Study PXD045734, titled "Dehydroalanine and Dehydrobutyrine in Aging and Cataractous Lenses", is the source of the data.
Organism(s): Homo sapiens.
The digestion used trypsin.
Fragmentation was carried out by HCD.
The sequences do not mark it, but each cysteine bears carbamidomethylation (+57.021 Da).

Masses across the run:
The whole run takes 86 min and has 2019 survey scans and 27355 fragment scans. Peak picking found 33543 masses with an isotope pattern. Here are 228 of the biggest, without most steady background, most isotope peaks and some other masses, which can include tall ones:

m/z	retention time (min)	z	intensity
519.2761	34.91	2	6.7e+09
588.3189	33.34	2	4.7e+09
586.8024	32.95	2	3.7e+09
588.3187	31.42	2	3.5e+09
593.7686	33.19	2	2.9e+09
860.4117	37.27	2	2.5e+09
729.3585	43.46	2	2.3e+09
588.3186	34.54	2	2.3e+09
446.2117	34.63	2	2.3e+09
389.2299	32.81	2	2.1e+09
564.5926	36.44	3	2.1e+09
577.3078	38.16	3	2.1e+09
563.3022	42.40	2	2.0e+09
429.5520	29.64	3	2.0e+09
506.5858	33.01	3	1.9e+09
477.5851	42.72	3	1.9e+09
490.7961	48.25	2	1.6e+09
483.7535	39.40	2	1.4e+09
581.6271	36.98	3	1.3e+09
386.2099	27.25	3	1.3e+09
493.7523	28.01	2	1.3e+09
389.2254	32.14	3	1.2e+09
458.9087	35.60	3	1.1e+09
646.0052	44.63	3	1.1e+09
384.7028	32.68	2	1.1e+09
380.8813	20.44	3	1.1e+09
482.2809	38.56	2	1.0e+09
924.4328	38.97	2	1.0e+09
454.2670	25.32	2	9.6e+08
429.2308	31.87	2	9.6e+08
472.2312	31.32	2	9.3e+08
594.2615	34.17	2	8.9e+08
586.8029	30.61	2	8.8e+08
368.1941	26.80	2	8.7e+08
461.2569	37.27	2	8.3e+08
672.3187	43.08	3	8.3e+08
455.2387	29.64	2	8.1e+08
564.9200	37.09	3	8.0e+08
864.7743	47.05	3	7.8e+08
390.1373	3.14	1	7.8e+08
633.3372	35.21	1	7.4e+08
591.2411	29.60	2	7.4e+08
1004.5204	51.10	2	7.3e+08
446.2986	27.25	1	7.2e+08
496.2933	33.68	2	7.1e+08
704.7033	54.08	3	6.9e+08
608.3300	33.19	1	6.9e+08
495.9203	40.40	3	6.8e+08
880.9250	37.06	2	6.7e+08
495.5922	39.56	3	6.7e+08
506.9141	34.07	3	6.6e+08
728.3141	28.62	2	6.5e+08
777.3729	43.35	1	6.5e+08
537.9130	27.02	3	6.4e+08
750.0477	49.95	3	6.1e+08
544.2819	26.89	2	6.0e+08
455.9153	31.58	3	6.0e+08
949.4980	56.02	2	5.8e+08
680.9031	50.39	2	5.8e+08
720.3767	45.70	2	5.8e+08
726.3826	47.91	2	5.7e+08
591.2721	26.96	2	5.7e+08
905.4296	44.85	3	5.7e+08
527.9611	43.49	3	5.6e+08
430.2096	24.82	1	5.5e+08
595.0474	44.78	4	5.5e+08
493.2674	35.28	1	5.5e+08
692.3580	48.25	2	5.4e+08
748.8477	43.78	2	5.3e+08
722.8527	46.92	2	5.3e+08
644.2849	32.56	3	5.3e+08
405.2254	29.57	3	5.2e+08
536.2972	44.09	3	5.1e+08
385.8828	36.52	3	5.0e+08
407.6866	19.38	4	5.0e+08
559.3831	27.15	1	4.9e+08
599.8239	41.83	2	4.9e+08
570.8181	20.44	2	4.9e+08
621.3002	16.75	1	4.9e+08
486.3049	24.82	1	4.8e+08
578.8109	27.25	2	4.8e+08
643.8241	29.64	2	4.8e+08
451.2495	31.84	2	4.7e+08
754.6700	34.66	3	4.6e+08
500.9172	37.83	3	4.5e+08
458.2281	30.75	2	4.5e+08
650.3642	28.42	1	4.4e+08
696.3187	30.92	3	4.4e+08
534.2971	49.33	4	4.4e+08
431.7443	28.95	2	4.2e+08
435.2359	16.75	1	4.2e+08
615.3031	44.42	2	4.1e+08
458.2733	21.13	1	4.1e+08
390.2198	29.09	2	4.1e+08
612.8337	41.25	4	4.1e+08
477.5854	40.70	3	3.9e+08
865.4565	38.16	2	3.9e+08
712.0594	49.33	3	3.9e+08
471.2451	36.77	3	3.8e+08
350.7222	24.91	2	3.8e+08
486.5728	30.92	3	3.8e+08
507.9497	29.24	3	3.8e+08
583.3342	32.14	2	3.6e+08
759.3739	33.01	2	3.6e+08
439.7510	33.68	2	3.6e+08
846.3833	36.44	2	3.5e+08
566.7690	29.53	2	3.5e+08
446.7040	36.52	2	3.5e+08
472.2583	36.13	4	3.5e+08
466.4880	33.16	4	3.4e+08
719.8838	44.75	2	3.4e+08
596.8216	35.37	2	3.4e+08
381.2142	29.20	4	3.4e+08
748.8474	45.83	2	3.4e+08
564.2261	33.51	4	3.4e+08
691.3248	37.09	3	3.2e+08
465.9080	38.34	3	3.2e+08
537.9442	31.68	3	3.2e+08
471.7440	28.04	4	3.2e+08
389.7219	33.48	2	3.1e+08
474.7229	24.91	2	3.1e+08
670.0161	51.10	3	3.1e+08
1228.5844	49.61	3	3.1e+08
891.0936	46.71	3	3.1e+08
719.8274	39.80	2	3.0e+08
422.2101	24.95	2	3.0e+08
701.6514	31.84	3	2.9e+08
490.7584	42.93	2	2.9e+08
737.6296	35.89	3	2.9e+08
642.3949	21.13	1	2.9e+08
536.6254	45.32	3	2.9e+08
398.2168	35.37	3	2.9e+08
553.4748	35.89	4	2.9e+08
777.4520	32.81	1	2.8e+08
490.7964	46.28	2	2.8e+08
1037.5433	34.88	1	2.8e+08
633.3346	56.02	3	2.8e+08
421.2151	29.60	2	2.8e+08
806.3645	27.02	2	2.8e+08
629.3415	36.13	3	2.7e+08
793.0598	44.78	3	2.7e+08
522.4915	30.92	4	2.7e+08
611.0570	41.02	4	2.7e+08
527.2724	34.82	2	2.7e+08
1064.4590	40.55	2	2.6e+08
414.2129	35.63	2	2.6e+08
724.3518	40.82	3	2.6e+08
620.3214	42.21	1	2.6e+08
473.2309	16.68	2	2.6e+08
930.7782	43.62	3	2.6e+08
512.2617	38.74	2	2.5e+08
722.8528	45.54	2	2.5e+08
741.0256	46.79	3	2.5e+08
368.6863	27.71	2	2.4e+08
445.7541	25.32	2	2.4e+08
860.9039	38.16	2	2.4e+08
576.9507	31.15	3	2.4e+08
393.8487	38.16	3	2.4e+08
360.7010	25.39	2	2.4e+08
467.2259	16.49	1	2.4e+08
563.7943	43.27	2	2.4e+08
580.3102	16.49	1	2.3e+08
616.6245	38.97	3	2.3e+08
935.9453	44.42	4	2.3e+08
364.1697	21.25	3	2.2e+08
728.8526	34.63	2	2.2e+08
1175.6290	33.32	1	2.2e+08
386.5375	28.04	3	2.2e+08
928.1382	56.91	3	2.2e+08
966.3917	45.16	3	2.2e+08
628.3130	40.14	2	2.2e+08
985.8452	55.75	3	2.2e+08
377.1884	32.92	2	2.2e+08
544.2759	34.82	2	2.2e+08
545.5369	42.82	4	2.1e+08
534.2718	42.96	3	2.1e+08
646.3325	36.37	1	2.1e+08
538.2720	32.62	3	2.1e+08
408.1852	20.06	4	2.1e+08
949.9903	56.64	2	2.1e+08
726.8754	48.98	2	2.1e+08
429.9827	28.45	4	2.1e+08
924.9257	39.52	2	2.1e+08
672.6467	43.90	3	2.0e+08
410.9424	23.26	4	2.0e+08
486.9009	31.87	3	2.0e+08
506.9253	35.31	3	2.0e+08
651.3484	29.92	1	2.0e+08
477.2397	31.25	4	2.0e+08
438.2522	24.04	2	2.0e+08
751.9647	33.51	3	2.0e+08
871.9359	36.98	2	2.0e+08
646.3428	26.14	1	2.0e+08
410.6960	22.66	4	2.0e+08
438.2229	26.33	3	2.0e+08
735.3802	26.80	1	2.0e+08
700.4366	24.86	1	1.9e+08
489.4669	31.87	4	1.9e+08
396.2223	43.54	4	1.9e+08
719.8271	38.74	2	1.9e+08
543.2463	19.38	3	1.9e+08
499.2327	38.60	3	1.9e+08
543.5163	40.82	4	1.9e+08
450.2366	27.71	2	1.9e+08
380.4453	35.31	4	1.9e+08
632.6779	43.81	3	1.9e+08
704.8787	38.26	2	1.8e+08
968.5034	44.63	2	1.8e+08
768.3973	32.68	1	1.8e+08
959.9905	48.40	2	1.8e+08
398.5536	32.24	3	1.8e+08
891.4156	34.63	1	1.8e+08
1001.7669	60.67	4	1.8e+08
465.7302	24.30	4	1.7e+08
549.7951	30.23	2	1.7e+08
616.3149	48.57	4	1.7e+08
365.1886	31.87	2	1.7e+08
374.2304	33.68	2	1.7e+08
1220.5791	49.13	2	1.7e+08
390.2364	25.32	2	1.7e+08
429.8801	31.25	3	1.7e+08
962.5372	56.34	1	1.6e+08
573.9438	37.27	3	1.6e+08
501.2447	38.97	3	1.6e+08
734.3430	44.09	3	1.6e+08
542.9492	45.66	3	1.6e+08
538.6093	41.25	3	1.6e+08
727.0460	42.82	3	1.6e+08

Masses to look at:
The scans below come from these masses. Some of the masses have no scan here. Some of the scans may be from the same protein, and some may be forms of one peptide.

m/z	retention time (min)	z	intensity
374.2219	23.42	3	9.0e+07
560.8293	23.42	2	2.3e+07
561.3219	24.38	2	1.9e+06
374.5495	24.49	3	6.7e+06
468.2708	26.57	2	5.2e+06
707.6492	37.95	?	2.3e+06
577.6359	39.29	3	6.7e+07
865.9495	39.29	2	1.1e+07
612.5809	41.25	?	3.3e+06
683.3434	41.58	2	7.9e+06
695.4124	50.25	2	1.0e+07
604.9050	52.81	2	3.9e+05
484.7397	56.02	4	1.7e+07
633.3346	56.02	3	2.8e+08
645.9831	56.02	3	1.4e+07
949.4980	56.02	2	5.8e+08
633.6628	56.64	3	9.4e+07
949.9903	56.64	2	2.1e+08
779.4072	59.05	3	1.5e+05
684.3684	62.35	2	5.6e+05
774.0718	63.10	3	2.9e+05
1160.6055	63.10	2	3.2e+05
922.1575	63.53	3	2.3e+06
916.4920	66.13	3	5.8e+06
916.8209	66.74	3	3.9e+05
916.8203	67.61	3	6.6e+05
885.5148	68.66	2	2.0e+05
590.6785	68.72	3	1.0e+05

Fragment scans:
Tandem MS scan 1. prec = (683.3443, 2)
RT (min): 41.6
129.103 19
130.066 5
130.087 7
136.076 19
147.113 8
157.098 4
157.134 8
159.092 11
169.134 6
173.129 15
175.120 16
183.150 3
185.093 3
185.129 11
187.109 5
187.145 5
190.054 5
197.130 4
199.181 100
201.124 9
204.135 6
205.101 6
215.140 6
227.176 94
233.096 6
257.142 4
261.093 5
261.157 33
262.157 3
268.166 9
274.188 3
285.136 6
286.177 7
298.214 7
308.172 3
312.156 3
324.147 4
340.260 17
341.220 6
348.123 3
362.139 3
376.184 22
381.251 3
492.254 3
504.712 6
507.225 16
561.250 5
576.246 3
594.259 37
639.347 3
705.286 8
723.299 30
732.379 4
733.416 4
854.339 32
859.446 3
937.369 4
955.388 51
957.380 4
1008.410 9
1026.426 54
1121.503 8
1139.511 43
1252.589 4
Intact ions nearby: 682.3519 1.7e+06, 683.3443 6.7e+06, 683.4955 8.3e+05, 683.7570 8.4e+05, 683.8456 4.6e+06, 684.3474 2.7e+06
Top candidate: LLLATMESMN(deam)GGK
How sure: confident, 99%
Source protein: Aldehyde dehydrogenase 1A1 (ALDH1A1, P00352)
Peaks accounted for: y1-H2O 129.103; y1-NH3 130.087; y1 147.113; LA-CO internal 157.134; LA internal 185.129; y2-NH3 187.109; a2 199.181; y2 204.135; TM-CO internal 205.101; b2 227.176; TM internal 233.096; ME internal 261.093; y3 261.157; LAT-H2O internal 268.166; LAT internal 286.177; LLA internal 298.214; b3 340.260; MES internal 348.123; TME internal 362.139; y4 376.184; y10-H2O^2 504.712; y5 507.225; y11-H2O^2 561.250; y6-H2O 576.246; y6 594.259; y7-H2O 705.286; y7 723.299; y8 854.339; y9 955.388; y10-H2O 1008.410; y10 1026.426; y11-H2O 1121.503; y11 1139.511; y12 1252.589

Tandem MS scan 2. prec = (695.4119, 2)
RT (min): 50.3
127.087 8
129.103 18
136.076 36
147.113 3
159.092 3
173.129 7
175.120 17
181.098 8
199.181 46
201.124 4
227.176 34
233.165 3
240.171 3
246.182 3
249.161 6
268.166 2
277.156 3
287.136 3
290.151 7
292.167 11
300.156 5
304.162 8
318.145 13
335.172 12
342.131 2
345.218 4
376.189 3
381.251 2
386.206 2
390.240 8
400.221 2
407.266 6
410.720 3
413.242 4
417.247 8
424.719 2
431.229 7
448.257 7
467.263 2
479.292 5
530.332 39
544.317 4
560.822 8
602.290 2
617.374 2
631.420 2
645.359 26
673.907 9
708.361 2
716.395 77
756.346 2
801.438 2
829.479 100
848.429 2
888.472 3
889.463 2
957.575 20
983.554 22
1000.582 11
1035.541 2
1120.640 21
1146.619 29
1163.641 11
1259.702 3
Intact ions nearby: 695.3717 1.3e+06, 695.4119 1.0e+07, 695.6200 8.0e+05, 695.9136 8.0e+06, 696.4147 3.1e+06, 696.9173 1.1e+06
Top candidate: LLYK(carb)LADLIER
How sure: fairly confident, 90%
Source protein: Aldehyde dehydrogenase 1A1 (ALDH1A1, P00352)
Peaks accounted for: imm Y 136.076; y1 175.120; a2 199.181; b2 227.176; LY-CO internal 249.161; LY internal 277.156; y2-NH3 287.136; LAD internal 300.156; y2 304.162; YK(carb) internal 335.172; b3 390.240; y3-NH3 400.221; LADL internal 413.242; y3 417.247; LYK(carb) internal 448.257; y4 530.332; b4-NH3 544.317; y5 645.359; y6 716.395; y7 829.479; y8-NH3 983.554; y8 1000.582; y9-NH3 1146.619; y9 1163.641; y10-NH3 1259.702

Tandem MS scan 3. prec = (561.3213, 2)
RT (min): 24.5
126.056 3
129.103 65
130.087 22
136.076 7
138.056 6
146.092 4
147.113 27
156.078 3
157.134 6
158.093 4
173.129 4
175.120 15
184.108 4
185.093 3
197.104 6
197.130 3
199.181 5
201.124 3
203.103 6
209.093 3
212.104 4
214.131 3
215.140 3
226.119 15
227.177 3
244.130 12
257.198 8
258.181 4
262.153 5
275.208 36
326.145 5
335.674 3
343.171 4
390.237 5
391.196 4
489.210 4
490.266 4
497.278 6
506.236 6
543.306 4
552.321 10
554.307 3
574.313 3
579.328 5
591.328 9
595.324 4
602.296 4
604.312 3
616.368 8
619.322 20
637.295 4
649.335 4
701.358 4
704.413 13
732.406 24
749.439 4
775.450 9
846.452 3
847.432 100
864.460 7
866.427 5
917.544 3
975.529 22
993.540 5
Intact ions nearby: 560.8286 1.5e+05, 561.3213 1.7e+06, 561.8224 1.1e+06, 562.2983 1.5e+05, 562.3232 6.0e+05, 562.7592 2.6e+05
Top candidate: GRQ(deam)YLLDKK
How sure: confident, 99%
Source protein: Gamma-crystallin S (CRYGS, P22914)
Peaks accounted for: y1-H2O 129.103; y1-NH3 130.087; imm Y 136.076; y1 147.113; b2-NH3 197.104; LL-CO internal 199.181; b2 214.131; LL internal 227.177; DK internal 244.130; y2-H2O 257.198; y2-NH3 258.181; y2 275.208; b3-NH3 326.145; b3 343.171; y3 390.237; b4-NH3 489.210; b4 506.236; precursor-H2O^2 552.321; a5 591.328; b5-NH3 602.296; b5 619.322; a6 704.413; b6 732.406; b7 847.432; b8 975.529

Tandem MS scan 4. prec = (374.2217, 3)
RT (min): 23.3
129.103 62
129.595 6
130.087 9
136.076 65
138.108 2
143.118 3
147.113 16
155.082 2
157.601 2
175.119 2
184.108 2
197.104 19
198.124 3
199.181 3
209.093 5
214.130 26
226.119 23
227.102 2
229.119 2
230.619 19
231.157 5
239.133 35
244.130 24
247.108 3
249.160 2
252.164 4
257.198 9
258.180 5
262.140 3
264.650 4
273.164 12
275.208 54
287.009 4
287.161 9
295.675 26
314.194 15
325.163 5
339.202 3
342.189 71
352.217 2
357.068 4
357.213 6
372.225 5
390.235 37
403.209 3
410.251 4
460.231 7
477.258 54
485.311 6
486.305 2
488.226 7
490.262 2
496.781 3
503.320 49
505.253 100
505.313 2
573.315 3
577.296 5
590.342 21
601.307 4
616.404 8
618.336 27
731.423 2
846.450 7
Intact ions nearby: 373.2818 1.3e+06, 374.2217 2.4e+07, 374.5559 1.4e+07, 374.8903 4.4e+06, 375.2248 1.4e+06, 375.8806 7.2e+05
Relative to scan 3, the neutral mass is about 0.98 Da lighter. Shared peaks include that scan's b2, y1, y2 and y3. Shifted by that mass: scan 3's b3 to 342.189, b4 to 505.253, b5 to 618.336, b6 to 731.423, b7 to 846.450.
Top candidate: GRQYLLDKK
How sure: confident, 99%
Source protein: Gamma-crystallin S (CRYGS, P22914)
Peaks accounted for: y1-H2O 129.103; y2-NH3^2 129.595; y1-NH3 130.087; imm Y 136.076; y2^2 138.108; y1 147.113; b2-NH3 197.104; b2 214.130; LD internal 229.119; DK internal 244.130; y4^2 252.164; y2-H2O 257.198; y2-NH3 258.180; y2 275.208; a3 314.194; b3-NH3 325.163; b3 342.189; b6-H2O^2 357.213; y3-H2O 372.225; y3 390.235; a4 477.258; y4-H2O 485.311; b4-NH3 488.226; y4 503.320; b4 505.253; a5 590.342; b5-NH3 601.307; y5 616.404; b5 618.336; b6 731.423; b7 846.450

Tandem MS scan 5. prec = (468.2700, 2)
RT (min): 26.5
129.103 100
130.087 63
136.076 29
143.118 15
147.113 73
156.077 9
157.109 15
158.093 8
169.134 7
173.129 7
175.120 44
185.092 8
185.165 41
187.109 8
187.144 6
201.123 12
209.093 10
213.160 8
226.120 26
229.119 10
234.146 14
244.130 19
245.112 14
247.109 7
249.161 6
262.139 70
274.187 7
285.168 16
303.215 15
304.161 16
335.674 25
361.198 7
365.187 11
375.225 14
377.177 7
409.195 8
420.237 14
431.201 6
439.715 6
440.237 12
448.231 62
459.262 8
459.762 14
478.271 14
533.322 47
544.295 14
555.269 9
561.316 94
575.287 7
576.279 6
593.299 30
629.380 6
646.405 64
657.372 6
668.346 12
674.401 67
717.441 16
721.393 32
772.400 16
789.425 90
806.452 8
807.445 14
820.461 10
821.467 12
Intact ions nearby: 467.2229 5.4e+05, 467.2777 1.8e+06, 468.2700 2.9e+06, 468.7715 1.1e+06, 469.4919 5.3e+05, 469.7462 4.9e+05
Top candidate: RQYLLDK
How sure: confident, 98%
Source protein: Gamma-crystallin S (CRYGS, P22914)
Peaks accounted for: y1-H2O 129.103; y1-NH3 130.087; imm Y 136.076; y1 147.113; LD-CO internal 201.123; LD internal 229.119; y2-H2O 244.130; y2-NH3 245.112; y2 262.139; b2 285.168; y3 375.225; a3 420.237; b3-NH3 431.201; b3 448.231; precursor-H2O^2 459.262; a4 533.322; b4-NH3 544.295; b4 561.316; a5 646.405; b5-NH3 657.372; b5 674.401; b6-NH3 772.400; b6 789.425

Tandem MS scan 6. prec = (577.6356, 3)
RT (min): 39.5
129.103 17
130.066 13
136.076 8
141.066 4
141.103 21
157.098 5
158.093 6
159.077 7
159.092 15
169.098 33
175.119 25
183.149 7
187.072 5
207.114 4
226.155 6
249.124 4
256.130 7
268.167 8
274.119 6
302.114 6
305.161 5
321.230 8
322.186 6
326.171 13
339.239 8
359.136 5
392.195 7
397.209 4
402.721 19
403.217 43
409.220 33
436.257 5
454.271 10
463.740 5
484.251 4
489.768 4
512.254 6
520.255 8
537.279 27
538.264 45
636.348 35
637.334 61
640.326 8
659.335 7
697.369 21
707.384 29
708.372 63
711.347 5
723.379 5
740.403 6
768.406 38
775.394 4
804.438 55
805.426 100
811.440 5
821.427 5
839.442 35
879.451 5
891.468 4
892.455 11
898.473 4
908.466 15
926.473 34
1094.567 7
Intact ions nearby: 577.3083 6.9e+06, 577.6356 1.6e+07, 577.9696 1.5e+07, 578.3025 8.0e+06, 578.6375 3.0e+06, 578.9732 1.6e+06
Top candidate: KPIDWGAASPAVQ(deam)SFR
How sure: confident, 98%
Source protein: Gamma-crystallin S (CRYGS, P22914)
Peaks accounted for: AS-H2O internal 141.066; PA-CO internal 141.103; y1-NH3 158.093; AS internal 159.077; imm W 159.092; PA internal 169.098; y1 175.119; b2 226.155; ASP internal 256.130; PAV internal 268.167; DW-CO internal 274.119; DW internal 302.114; y2-NH3 305.161; b3-H2O 321.230; y2 322.186; PID internal 326.171; b3 339.239; DWG internal 359.136; y3-NH3 392.195; PAVQ(deam) internal 397.209; y7^2 403.217; y3 409.220; b4-H2O 436.257; b4 454.271; b9^2 463.740; PIDW internal 512.254; y4-H2O 520.255; y11-H2O^2 537.279; y4 538.264; y5 637.334; b6 697.369; y6 708.372; b7 768.406; y7 805.426; b8-H2O 821.427; b8 839.442; y8 892.455; b9-H2O 908.466; b9 926.473; b11 1094.567

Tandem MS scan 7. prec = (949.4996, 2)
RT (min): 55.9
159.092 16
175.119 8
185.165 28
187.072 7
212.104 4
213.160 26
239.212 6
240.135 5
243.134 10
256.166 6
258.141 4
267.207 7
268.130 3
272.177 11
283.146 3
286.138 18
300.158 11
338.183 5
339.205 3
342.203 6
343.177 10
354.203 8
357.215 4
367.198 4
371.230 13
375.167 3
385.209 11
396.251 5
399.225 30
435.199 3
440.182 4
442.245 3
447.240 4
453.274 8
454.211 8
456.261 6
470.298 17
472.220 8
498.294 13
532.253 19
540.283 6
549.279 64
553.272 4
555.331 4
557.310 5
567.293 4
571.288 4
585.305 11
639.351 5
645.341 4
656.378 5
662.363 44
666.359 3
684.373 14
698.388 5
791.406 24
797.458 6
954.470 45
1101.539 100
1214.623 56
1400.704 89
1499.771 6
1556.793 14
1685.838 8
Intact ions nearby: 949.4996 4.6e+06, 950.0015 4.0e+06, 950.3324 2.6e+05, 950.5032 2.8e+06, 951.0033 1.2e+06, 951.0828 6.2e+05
Top candidate: VLEGVWIFYELPNYR
How sure: confident, 99%
Source protein: Gamma-crystallin S (CRYGS, P22914)
Peaks accounted for: imm W 159.092; y1 175.119; a2 185.165; EG internal 187.072; PN internal 212.104; b2 213.160; LE internal 243.134; EGV-H2O internal 268.130; EGV internal 286.138; LEG internal 300.158; y2 338.183; b3 342.203; GVW internal 343.177; a4 371.230; PNY internal 375.167; b4 399.225; y3-NH3 435.199; FYE internal 440.182; WIF internal 447.240; GVWI internal 456.261; a5 470.298; EGVW internal 472.220; b5 498.294; y4-NH3 532.253; y4 549.279; y5-NH3 645.341; a6 656.378; y5 662.363; b6-H2O 666.359; b6 684.373; y6 791.406; b7 797.458; y7 954.470; y8 1101.539; y9 1214.623; y10 1400.704; y11 1499.771; y12 1556.793; y13 1685.838

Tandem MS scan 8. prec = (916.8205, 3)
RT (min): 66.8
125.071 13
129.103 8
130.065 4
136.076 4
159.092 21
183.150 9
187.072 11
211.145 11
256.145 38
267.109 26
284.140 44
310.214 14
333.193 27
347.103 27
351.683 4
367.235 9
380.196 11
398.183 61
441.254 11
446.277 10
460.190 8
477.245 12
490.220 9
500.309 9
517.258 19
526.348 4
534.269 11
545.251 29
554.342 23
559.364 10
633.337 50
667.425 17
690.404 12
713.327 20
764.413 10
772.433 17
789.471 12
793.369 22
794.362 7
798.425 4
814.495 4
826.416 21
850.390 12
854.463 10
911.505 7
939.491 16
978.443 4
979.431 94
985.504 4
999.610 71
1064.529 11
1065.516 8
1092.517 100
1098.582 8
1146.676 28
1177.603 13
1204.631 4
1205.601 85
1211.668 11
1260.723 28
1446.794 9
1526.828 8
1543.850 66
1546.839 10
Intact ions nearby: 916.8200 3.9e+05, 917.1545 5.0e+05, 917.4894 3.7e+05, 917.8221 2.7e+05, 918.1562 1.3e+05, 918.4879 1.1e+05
Top candidate: HEPIGVCGQ(deam)IIPWNFPLVMLIWK
How sure: confident, 99%
Source protein: Aldehyde dehydrogenase 1A1 (ALDH1A1, P00352)
Peaks accounted for: y1-H2O 129.103; imm W 159.092; PI-CO internal 183.150; GQ(deam) internal 187.072; PI internal 211.145; PW-CO internal 256.145; b2 267.109; PW internal 284.140; PLV internal 310.214; y2 333.193; CGQ(deam) internal 347.103; PIGV internal 367.235; PWN internal 398.183; PLVM internal 441.254; y3 446.277; CGQ(deam)I internal 460.190; b4 477.245; b9^2 490.220; y8^2 500.309; b5 534.269; PWNF internal 545.251; PLVML internal 554.342; y4 559.364; b6 633.337; PLVMLI internal 667.425; y5 690.404; y12^2 772.433; y6 789.471; b7 793.369; b8 850.390; b9 979.431; y8 999.610; a10 1064.529; b10 1092.517; y9 1146.676; a11 1177.603; b11 1205.601; y10 1260.723; y11 1446.794; y12-NH3 1526.828; y12 1543.850

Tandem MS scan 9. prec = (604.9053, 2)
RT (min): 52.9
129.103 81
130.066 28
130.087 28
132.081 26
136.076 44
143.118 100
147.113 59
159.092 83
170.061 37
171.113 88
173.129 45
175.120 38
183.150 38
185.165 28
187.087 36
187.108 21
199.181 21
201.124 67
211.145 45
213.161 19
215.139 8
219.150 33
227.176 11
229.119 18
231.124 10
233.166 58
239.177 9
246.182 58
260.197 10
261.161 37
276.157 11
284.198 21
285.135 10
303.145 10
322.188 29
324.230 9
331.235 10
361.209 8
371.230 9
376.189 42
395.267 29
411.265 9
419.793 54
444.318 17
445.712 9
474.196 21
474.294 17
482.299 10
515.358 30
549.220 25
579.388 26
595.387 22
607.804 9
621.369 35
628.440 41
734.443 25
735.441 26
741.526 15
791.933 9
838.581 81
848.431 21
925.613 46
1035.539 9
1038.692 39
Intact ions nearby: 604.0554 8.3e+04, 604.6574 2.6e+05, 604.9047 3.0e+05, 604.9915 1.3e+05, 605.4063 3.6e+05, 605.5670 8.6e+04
Top candidate: AVLSPLIAIALK
How sure: confident, 99%
Source protein: Phosphoglucomutase-like protein 5 (PGM5, Q15124)
Peaks accounted for: y1-H2O 129.103; y1-NH3 130.087; a2 143.118; y1 147.113; b2 171.113; y2 260.197; b3 284.198; PLI internal 324.230; y3 331.235; b4 371.230; PLIA internal 395.267; LSPL internal 411.265; y8^2 419.793; y4 444.318; y5 515.358; PLIAIA internal 579.388; y6 628.440; y7 741.526; y8 838.581; y9 925.613; y10 1038.692

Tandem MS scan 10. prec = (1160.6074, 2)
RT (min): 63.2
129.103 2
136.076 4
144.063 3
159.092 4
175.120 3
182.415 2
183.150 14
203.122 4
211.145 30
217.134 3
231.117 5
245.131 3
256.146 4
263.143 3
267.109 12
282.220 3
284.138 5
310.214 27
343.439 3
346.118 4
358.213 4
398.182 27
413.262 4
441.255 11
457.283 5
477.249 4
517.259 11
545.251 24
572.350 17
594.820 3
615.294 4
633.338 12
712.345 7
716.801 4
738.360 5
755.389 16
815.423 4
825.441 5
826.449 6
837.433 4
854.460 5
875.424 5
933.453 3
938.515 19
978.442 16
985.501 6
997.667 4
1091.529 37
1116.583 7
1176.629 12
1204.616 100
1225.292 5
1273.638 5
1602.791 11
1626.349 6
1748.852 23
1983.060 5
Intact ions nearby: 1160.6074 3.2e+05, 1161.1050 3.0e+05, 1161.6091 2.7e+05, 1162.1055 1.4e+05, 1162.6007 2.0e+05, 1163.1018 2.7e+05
Relative to scan 8, the neutral mass is about 428.24 Da lighter. Shared peaks include scan 8's b2, b4 and b6.
Top candidate: HEPIGVCGQIIPWNFPLVML
How sure: fairly confident, 90%
Source protein: Aldehyde dehydrogenase 1A1 (ALDH1A1, P00352)
Peaks accounted for: imm W 159.092; PI-CO internal 183.150; VM-CO internal 203.122; PI internal 211.145; VM internal 231.117; y2-H2O 245.131; PW-CO internal 256.146; y2 263.143; b2 267.109; PW internal 284.138; PLV internal 310.214; CGQ internal 346.118; FPL internal 358.213; PWN internal 398.182; PLVM internal 441.255; y4-H2O 457.283; b4 477.249; PWNF internal 545.251; y5 572.350; b6 633.338; PWNFPL internal 755.389; b9 978.442; b10 1091.529; y9 1116.583; b11 1204.616; b15 1748.852

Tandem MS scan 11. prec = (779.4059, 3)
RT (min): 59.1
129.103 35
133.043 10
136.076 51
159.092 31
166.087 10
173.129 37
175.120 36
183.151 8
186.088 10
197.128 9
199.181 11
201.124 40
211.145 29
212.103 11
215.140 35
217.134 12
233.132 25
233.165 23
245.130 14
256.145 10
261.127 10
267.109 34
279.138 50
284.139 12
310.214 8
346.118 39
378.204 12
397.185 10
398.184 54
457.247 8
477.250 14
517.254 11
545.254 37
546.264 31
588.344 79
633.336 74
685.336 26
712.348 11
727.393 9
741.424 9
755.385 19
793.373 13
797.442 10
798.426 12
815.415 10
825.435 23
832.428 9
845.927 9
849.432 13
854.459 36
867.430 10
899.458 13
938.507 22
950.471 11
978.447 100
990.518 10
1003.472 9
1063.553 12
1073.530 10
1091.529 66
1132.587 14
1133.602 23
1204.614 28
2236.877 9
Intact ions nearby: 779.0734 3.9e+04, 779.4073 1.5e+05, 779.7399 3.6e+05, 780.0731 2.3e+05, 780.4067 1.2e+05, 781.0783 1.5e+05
Compared with scan 10, this peptide measures about 16.00 Da heavier. The peaks in common include that scan's b2, b4, b6, b9, b10 and b11. Moved by the same mass: scan 10's y2 to 279.138, y5 to 588.344, y9 to 1132.587.
Top candidate: HEPIGVCGQIIPWNFPLVM(ox)L
How sure: confident, 99%
Source protein: Aldehyde dehydrogenase 1A1 (ALDH1A1, P00352)
Peaks accounted for: imm C(cam) 133.043; imm W 159.092; y2-CH4SO 215.140; y2-H2O 261.127; b2 267.109; y2 279.138; PLV internal 310.214; CGQ internal 346.118; y3 378.204; b7^2 397.185; PWN internal 398.184; PLVM(ox) internal 457.247; b4 477.250; PWNF internal 545.254; b10^2 546.264; y5 588.344; b6 633.336; PWNFPL internal 755.385; b7 793.373; y7-NH3 832.428; b9 978.447; b10-H2O 1073.530; b10 1091.529; y9 1132.587; b11 1204.614

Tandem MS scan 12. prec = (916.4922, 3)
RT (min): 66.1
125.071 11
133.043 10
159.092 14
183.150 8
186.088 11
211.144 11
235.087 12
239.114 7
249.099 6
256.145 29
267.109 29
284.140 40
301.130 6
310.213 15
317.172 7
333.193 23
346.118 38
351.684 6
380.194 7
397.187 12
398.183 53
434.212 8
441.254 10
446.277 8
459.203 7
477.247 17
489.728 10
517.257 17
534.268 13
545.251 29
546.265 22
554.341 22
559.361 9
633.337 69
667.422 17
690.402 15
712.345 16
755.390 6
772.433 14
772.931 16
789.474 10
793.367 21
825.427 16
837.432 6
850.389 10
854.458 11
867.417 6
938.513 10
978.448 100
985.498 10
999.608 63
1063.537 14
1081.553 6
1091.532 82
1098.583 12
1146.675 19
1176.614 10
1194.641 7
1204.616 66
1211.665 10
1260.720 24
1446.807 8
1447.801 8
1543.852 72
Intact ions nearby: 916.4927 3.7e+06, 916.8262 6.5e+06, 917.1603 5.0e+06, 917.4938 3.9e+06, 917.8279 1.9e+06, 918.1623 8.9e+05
Relative to scan 8, the neutral mass is about 0.98 Da lighter. The peaks in common include scan 8's y5, y6, y8, y9, y10, y11, y12 and y12^2. Shifted by that mass, divided by the ion's charge: scan 8's b9 to 978.448, b9^2 to 489.728, b10 to 1091.532, b11 to 1204.616.
Top candidate: HEPIGVCGQIIPWNFPLVMLIWK
How sure: confident, 99%
Source protein: Aldehyde dehydrogenase 1A1 (ALDH1A1, P00352)
Peaks accounted for: imm C(cam) 133.043; imm W 159.092; PI-CO internal 183.150; GQ internal 186.088; PI internal 211.144; a2 239.114; b2-H2O 249.099; PW-CO internal 256.145; b2 267.109; PW internal 284.140; WN internal 301.130; PLV internal 310.213; b6^2 317.172; y2 333.193; CGQ internal 346.118; b7^2 397.187; PWN internal 398.183; PLVM internal 441.254; y3 446.277; CGQI internal 459.203; b4 477.247; b9^2 489.728; b5 534.268; PWNF internal 545.251; b10^2 546.265; PLVML internal 554.341; y4 559.361; b6 633.337; PLVMLI internal 667.422; y5 690.402; PWNFPL internal 755.390; y12^2 772.433; y12^2 13C 772.931; y6 789.474; b7 793.367; b8 850.389; b9 978.448; y8 999.608; a10 1063.537; b10 1091.532; y9 1146.675; a11 1176.614; b11 1204.616; y10 1260.720; y11 1446.807; y11 13C 1447.801; y12 1543.852

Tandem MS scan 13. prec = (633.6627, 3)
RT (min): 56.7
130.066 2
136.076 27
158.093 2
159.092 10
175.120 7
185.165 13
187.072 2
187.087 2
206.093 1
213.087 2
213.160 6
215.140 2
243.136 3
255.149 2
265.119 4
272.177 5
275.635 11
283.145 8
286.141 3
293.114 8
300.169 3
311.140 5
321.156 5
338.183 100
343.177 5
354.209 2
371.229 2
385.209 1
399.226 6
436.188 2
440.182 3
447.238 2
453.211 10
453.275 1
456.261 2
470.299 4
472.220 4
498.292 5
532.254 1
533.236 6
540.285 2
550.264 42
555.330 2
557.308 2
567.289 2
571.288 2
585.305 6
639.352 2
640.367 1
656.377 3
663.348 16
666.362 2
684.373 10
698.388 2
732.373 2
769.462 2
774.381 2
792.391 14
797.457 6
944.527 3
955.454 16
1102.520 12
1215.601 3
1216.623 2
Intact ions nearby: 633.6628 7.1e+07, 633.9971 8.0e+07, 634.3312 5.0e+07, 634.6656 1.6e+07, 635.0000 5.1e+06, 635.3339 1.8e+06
Relative to scan 7, this peptide measures about 0.98 Da heavier. Recurring here: scan 7's b2, b4, b5, b6, b7, y1 and y2. Moved by the same mass: scan 7's y4 to 550.264, y5 to 663.348, y6 to 792.391, y7 to 955.454, y8 to 1102.520.
Top candidate: VLEGVWIFYELPN(deam)YR
How sure: confident, 99%
Source protein: Gamma-crystallin S (CRYGS, P22914)
Peaks accounted for: imm Y 136.076; y1-NH3 158.093; imm W 159.092; y1 175.120; a2 185.165; EG internal 187.072; PN(deam) internal 213.087; b2 213.160; LE-CO internal 215.140; LE internal 243.136; YE-CO internal 265.119; WI-CO internal 272.177; y4^2 275.635; FY-CO internal 283.145; EGV internal 286.141; YE internal 293.114; WI internal 300.169; FY internal 311.140; y2-NH3 321.156; y2 338.183; GVW internal 343.177; a4 371.229; b4 399.226; y3-NH3 436.188; FYE internal 440.182; WIF internal 447.238; y3 453.211; GVWI internal 456.261; a5 470.299; EGVW internal 472.220; b5 498.292; y4-H2O 532.254; y4-NH3 533.236; y4 550.264; a6 656.377; y5 663.348; b6-H2O 666.362; b6 684.373; a7 769.462; y6-H2O 774.381; y6 792.391; b7 797.457; b8 944.527; y7 955.454; y8 1102.520; y9 1215.601

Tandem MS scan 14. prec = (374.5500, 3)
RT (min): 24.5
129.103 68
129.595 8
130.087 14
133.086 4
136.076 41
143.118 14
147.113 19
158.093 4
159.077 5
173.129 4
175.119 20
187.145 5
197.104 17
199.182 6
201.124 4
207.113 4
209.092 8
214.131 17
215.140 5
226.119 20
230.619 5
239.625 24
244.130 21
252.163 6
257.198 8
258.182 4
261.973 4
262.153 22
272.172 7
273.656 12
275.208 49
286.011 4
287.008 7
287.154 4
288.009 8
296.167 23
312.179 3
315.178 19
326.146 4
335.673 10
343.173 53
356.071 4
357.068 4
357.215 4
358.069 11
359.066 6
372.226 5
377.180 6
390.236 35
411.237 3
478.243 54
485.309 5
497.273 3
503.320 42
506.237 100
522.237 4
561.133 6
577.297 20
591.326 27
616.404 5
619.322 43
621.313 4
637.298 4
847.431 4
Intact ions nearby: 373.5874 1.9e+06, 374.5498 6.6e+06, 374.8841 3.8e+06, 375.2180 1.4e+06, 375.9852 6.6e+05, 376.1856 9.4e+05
Same neutral mass as scan 3, at another charge and at about the same time. Shared peaks include scan 3's b2, b3, b4, b5, b7, y1, y2 and y3.
Top candidate: GRQ(deam)YLLDKK
How sure: confident, 99%
Source protein: Gamma-crystallin S (CRYGS, P22914)
Peaks accounted for: y1-H2O 129.103; y2-NH3^2 129.595; y1-NH3 130.087; imm Y 136.076; y1 147.113; b2-NH3 197.104; b2 214.131; DK internal 244.130; y4^2 252.163; y2-H2O 257.198; y2-NH3 258.182; y2 275.208; a3 315.178; b3-NH3 326.146; b3 343.173; LDK internal 357.215; y3-H2O 372.226; y3 390.236; a4 478.243; y4-H2O 485.309; y4 503.320; b4 506.237; a5 591.326; y5 616.404; b5 619.322; b7 847.431

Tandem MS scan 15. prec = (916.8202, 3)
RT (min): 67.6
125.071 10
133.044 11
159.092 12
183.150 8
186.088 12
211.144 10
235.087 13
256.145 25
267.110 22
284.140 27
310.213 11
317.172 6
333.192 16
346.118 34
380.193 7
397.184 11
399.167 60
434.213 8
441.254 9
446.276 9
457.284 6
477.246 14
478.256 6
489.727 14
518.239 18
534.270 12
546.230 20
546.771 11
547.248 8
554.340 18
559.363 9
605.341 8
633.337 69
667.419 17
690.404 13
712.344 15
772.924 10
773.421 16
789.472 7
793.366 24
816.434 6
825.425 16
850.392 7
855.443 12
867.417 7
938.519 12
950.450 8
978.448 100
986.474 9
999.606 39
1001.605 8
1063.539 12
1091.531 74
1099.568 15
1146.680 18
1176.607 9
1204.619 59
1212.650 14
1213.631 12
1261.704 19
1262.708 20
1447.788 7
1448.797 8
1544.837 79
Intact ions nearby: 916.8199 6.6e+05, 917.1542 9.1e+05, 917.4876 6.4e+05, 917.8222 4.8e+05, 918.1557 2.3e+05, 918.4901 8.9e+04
The same precursor as scan 8. A modification may sit on another residue here, which would move the fragments between the two sites. The peaks in common include scan 8's b8, y2, y3, y4, y5, y6, y8 and y9.
Top candidate: HEPIGVCGQIIPWN(deam)FPLVMLIWK
How sure: confident, 99%
Source protein: Aldehyde dehydrogenase 1A1 (ALDH1A1, P00352)
Peaks accounted for: imm C(cam) 133.044; imm W 159.092; PI-CO internal 183.150; GQ internal 186.088; PI internal 211.144; PW-CO internal 256.145; b2 267.110; PW internal 284.140; PLV internal 310.213; b6^2 317.172; y2 333.192; CGQ internal 346.118; b7^2 397.184; PWN(deam) internal 399.167; PLVM internal 441.254; y3 446.276; FPLV internal 457.284; b4 477.246; b9^2 489.727; b5 534.270; PLVML internal 554.340; y4 559.363; a6 605.341; b6 633.337; PLVMLI internal 667.419; y5 690.404; y12^2 772.924; y12^2 13C 773.421; y6 789.472; b7 793.366; b8 850.392; a9 950.450; b9 978.448; y8 999.606; a10 1063.539; b10 1091.531; y9 1146.680; b11 1204.619; y10 1261.704; y10 13C 1262.708; y11 1447.788; y11 13C 1448.797; y12 1544.837

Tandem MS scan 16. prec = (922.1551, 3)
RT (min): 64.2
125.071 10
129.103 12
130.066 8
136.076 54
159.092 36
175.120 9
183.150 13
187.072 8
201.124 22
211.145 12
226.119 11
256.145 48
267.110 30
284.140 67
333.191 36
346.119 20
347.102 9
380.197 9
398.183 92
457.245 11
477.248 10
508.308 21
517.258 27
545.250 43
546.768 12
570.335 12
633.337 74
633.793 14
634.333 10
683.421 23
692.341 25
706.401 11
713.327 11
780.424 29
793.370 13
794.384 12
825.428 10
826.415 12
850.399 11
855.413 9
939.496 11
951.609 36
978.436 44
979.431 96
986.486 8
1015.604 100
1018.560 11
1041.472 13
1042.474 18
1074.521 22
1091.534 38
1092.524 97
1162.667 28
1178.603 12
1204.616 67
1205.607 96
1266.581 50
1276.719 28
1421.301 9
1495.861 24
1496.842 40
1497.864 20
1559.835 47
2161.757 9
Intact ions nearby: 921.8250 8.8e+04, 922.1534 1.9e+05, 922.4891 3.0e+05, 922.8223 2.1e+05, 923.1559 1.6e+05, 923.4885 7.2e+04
Compared with scan 8, the neutral mass is about 16.00 Da heavier. Shared peaks include that scan's b4, b6, b7, b8, b9, b10, b11 and y2. Shifted by that mass, divided by the ion's charge: that scan's y5 to 706.401, y8 to 1015.604, y8^2 to 508.308, y9 to 1162.667, y10 to 1276.719.
Top candidate: HEPIGVCGQ(deam)IIPWNFPLVM(ox)LIWK
How sure: fairly confident, 85%
Alternative assignments: HEPIGVCGQIIPWNFPLVM(ox)LIWK with an M+1 precursor, doubtful, 15%
The extra dalton could be deamidation or an isotope peak.
Source protein: Aldehyde dehydrogenase 1A1 (ALDH1A1, P00352)
Peaks accounted for (top candidate): y1-H2O 129.103; imm W 159.092; PI-CO internal 183.150; GQ(deam) internal 187.072; PI internal 211.145; PW-CO internal 256.145; b2 267.110; PW internal 284.140; y2 333.191; CGQ(deam) internal 347.102; PWN internal 398.183; b4 477.248; y8^2 508.308; PWNF internal 545.250; b10^2 546.768; PLVM(ox)L internal 570.335; b6 633.337; PLVM(ox)LI internal 683.421; y5 706.401; y12^2 780.424; b7 793.370; b8 850.399; y8-CH4SO 951.609; b9 979.431; y8 1015.604; b10-H2O 1074.521; b10 1092.524; y9 1162.667; b11 1205.607; y10 1276.719; y12-CH4SO 1495.861; y12 1559.835

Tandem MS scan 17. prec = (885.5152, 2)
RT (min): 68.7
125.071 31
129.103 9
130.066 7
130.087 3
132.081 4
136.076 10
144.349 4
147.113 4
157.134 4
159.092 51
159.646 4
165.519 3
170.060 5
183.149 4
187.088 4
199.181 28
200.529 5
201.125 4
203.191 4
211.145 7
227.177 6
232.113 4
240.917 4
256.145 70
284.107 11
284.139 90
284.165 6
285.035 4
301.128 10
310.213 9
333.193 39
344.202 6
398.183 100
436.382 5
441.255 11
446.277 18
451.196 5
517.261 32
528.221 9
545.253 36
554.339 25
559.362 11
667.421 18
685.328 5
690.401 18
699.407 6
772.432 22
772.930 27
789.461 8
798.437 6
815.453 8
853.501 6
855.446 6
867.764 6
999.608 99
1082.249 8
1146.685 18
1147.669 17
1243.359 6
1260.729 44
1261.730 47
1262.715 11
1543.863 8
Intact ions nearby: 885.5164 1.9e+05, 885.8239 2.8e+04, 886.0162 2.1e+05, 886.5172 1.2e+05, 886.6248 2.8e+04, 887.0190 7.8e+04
Compared with scan 12, this peptide measures about 977.44 Da lighter. The peaks in common include that scan's y4, y5, y6, y8, y9, y10, y12 and y12^2. Moved by the same mass: scan 12's b11 to 227.177 (b2 here).
Top candidate: IIPWNFPLVMLIWK
How sure: confident, 99%
Source protein: Aldehyde dehydrogenase 1A1 (ALDH1A1, P00352)
Peaks accounted for: y1-H2O 129.103; y1-NH3 130.087; y1 147.113; imm W 159.092; a2 199.181; b2 227.177; PLV internal 310.213; y2 333.193; LVM internal 344.202; PWN internal 398.183; PLVM internal 441.255; y3 446.277; PWNF internal 545.253; PLVML internal 554.339; y4 559.362; PLVMLI internal 667.421; y5 690.401; y12^2 772.432; y12^2 13C 772.930; y6 789.461; y8 999.608; y9 1146.685; y10 1260.729; y10 13C 1261.730; y12 1543.863

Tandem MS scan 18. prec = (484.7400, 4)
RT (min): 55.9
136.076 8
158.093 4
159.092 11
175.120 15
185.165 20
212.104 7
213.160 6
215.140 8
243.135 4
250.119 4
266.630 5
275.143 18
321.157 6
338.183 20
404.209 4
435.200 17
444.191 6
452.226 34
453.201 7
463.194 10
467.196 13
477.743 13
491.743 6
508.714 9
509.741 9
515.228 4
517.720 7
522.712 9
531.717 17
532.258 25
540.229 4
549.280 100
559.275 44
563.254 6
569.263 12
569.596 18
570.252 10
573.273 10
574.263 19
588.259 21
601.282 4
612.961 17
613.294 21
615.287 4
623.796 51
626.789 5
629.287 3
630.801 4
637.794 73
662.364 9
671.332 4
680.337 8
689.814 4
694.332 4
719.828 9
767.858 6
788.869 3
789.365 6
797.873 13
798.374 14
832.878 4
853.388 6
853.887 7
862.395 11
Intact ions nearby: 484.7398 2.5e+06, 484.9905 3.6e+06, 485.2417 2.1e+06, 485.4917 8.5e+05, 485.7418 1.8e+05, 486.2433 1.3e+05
Compared with scan 7, this peptide measures about 37.95 Da heavier. The peaks in common include that scan's b2, y1, y2, y4 and y5.
Top candidate: VLEGVWIFYELPNYR + a calcium ion in place of two protons (+37.947 Da) (site open)
How sure: fairly confident, 90%
Source protein: Gamma-crystallin S (CRYGS, P22914)
Peaks accounted for: imm Y 136.076; y1-NH3 158.093; imm W 159.092; y1 175.120; a2 185.165; PN internal 212.104; b2 213.160; LE-CO internal 215.140; LE internal 243.135; y4-NH3^2 266.630; y4^2 275.143; y2-NH3 321.157; y2 338.183; y3-NH3 435.200; y3 452.226; y4-NH3 532.258; y4 549.280; y8^2 570.252; y9^2 626.789; y5 662.364; y10^2 719.828; y12-H2O^2 788.869; y12-NH3^2 789.365; y12^2 797.873; y12^2 13C 798.374; y13-H2O^2 853.388; y13-NH3^2 853.887; y13^2 862.395

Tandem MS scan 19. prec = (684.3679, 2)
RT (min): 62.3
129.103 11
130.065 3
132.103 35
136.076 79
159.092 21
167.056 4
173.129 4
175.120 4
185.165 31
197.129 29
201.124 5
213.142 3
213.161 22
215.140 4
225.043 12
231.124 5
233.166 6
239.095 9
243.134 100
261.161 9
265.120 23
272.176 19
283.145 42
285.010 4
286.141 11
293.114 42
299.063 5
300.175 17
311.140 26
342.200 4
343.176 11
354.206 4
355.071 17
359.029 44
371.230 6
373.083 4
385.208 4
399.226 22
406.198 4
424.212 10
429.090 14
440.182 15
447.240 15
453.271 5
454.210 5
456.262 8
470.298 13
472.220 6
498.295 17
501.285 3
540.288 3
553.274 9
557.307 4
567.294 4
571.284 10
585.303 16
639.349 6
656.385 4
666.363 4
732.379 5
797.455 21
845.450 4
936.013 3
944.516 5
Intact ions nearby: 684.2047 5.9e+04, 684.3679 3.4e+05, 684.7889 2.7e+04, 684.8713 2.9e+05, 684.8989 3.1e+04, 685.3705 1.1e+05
Against scan 7, this peptide measures about 530.26 Da lighter. The peaks in common include that scan's b2, b3, b4, b5 and b7. Moved by the same mass: that scan's y5 to 132.103 (y1 here), y7 to 424.212 (y3 here), y8 to 571.284 (y4 here).
Top candidate: VLEGVWIFYEL
How sure: confident, 99%
Source protein: Gamma-crystallin S (CRYGS, P22914)
Peaks accounted for: y1 132.103; imm Y 136.076; imm W 159.092; a2 185.165; b2 213.161; IF-CO internal 233.166; y2-H2O 243.134; IF internal 261.161; YE-CO internal 265.120; FY-CO internal 283.145; EGV internal 286.141; YE internal 293.114; FY internal 311.140; b3 342.200; GVW internal 343.176; a4 371.230; b4 399.226; y3-H2O 406.198; y3 424.212; FYE internal 440.182; WIF internal 447.240; GVWI internal 456.262; a5 470.298; EGVW internal 472.220; b5 498.295; y4-H2O 553.274; y4 571.284; b6-H2O 666.363; b7 797.455; b8 944.516

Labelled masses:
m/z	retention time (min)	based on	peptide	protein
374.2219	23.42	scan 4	GRQYLLDKK	CRYGS
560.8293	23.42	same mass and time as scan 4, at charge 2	GRQYLLDKK	CRYGS
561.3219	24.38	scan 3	GRQ(deam)YLLDKK	CRYGS
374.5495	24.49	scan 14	GRQ(deam)YLLDKK	CRYGS
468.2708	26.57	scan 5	RQYLLDK	CRYGS
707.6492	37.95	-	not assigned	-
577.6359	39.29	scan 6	KPIDWGAASPAVQ(deam)SFR	CRYGS
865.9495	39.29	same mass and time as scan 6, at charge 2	KPIDWGAASPAVQ(deam)SFR	CRYGS
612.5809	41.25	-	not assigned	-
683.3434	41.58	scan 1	LLLATMESMN(deam)GGK	ALDH1A1
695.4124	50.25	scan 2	LLYK(carb)LADLIER	ALDH1A1
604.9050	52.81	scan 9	AVLSPLIAIALK	PGM5
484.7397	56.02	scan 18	VLEGVWIFYELPNYR and a calcium ion in place of two protons (+37.947 Da), position not fixed by the fragments	CRYGS
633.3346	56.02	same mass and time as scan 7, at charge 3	VLEGVWIFYELPNYR	CRYGS
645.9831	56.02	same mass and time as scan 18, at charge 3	VLEGVWIFYELPNYR + a calcium ion in place of two protons (+37.947 Da) (site open)	CRYGS
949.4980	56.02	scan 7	VLEGVWIFYELPNYR	CRYGS
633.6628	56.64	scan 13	VLEGVWIFYELPN(deam)YR	CRYGS
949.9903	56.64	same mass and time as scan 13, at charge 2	VLEGVWIFYELPN(deam)YR	CRYGS
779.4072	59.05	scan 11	HEPIGVCGQIIPWNFPLVM(ox)L	ALDH1A1
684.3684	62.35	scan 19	VLEGVWIFYEL	CRYGS
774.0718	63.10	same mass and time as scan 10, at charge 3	HEPIGVCGQIIPWNFPLVML	ALDH1A1
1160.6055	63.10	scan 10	HEPIGVCGQIIPWNFPLVML	ALDH1A1
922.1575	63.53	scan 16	HEPIGVCGQ(deam)IIPWNFPLVM(ox)LIWK	ALDH1A1
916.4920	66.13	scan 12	HEPIGVCGQIIPWNFPLVMLIWK	ALDH1A1
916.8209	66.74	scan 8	HEPIGVCGQ(deam)IIPWNFPLVMLIWK	ALDH1A1
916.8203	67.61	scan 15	HEPIGVCGQIIPWN(deam)FPLVMLIWK	ALDH1A1
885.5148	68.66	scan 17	IIPWNFPLVMLIWK	ALDH1A1
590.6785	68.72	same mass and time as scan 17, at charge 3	IIPWNFPLVMLIWK	ALDH1A1

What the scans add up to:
- Scans 1, 2, 8, 10, 11, 12, 15, 16 and 17: 5 peptides of Aldehyde dehydrogenase 1A1 (ALDH1A1, P00352). These scans cover residues 88-98, 101-113 and 157-179 of its 501 residues.
- Scans 3, 4, 5, 6, 7, 13, 14, 18 and 19: 5 peptides of Gamma-crystallin S (CRYGS, P22914). These scans cover residues 132-155 and 159-174 of its 178 residues.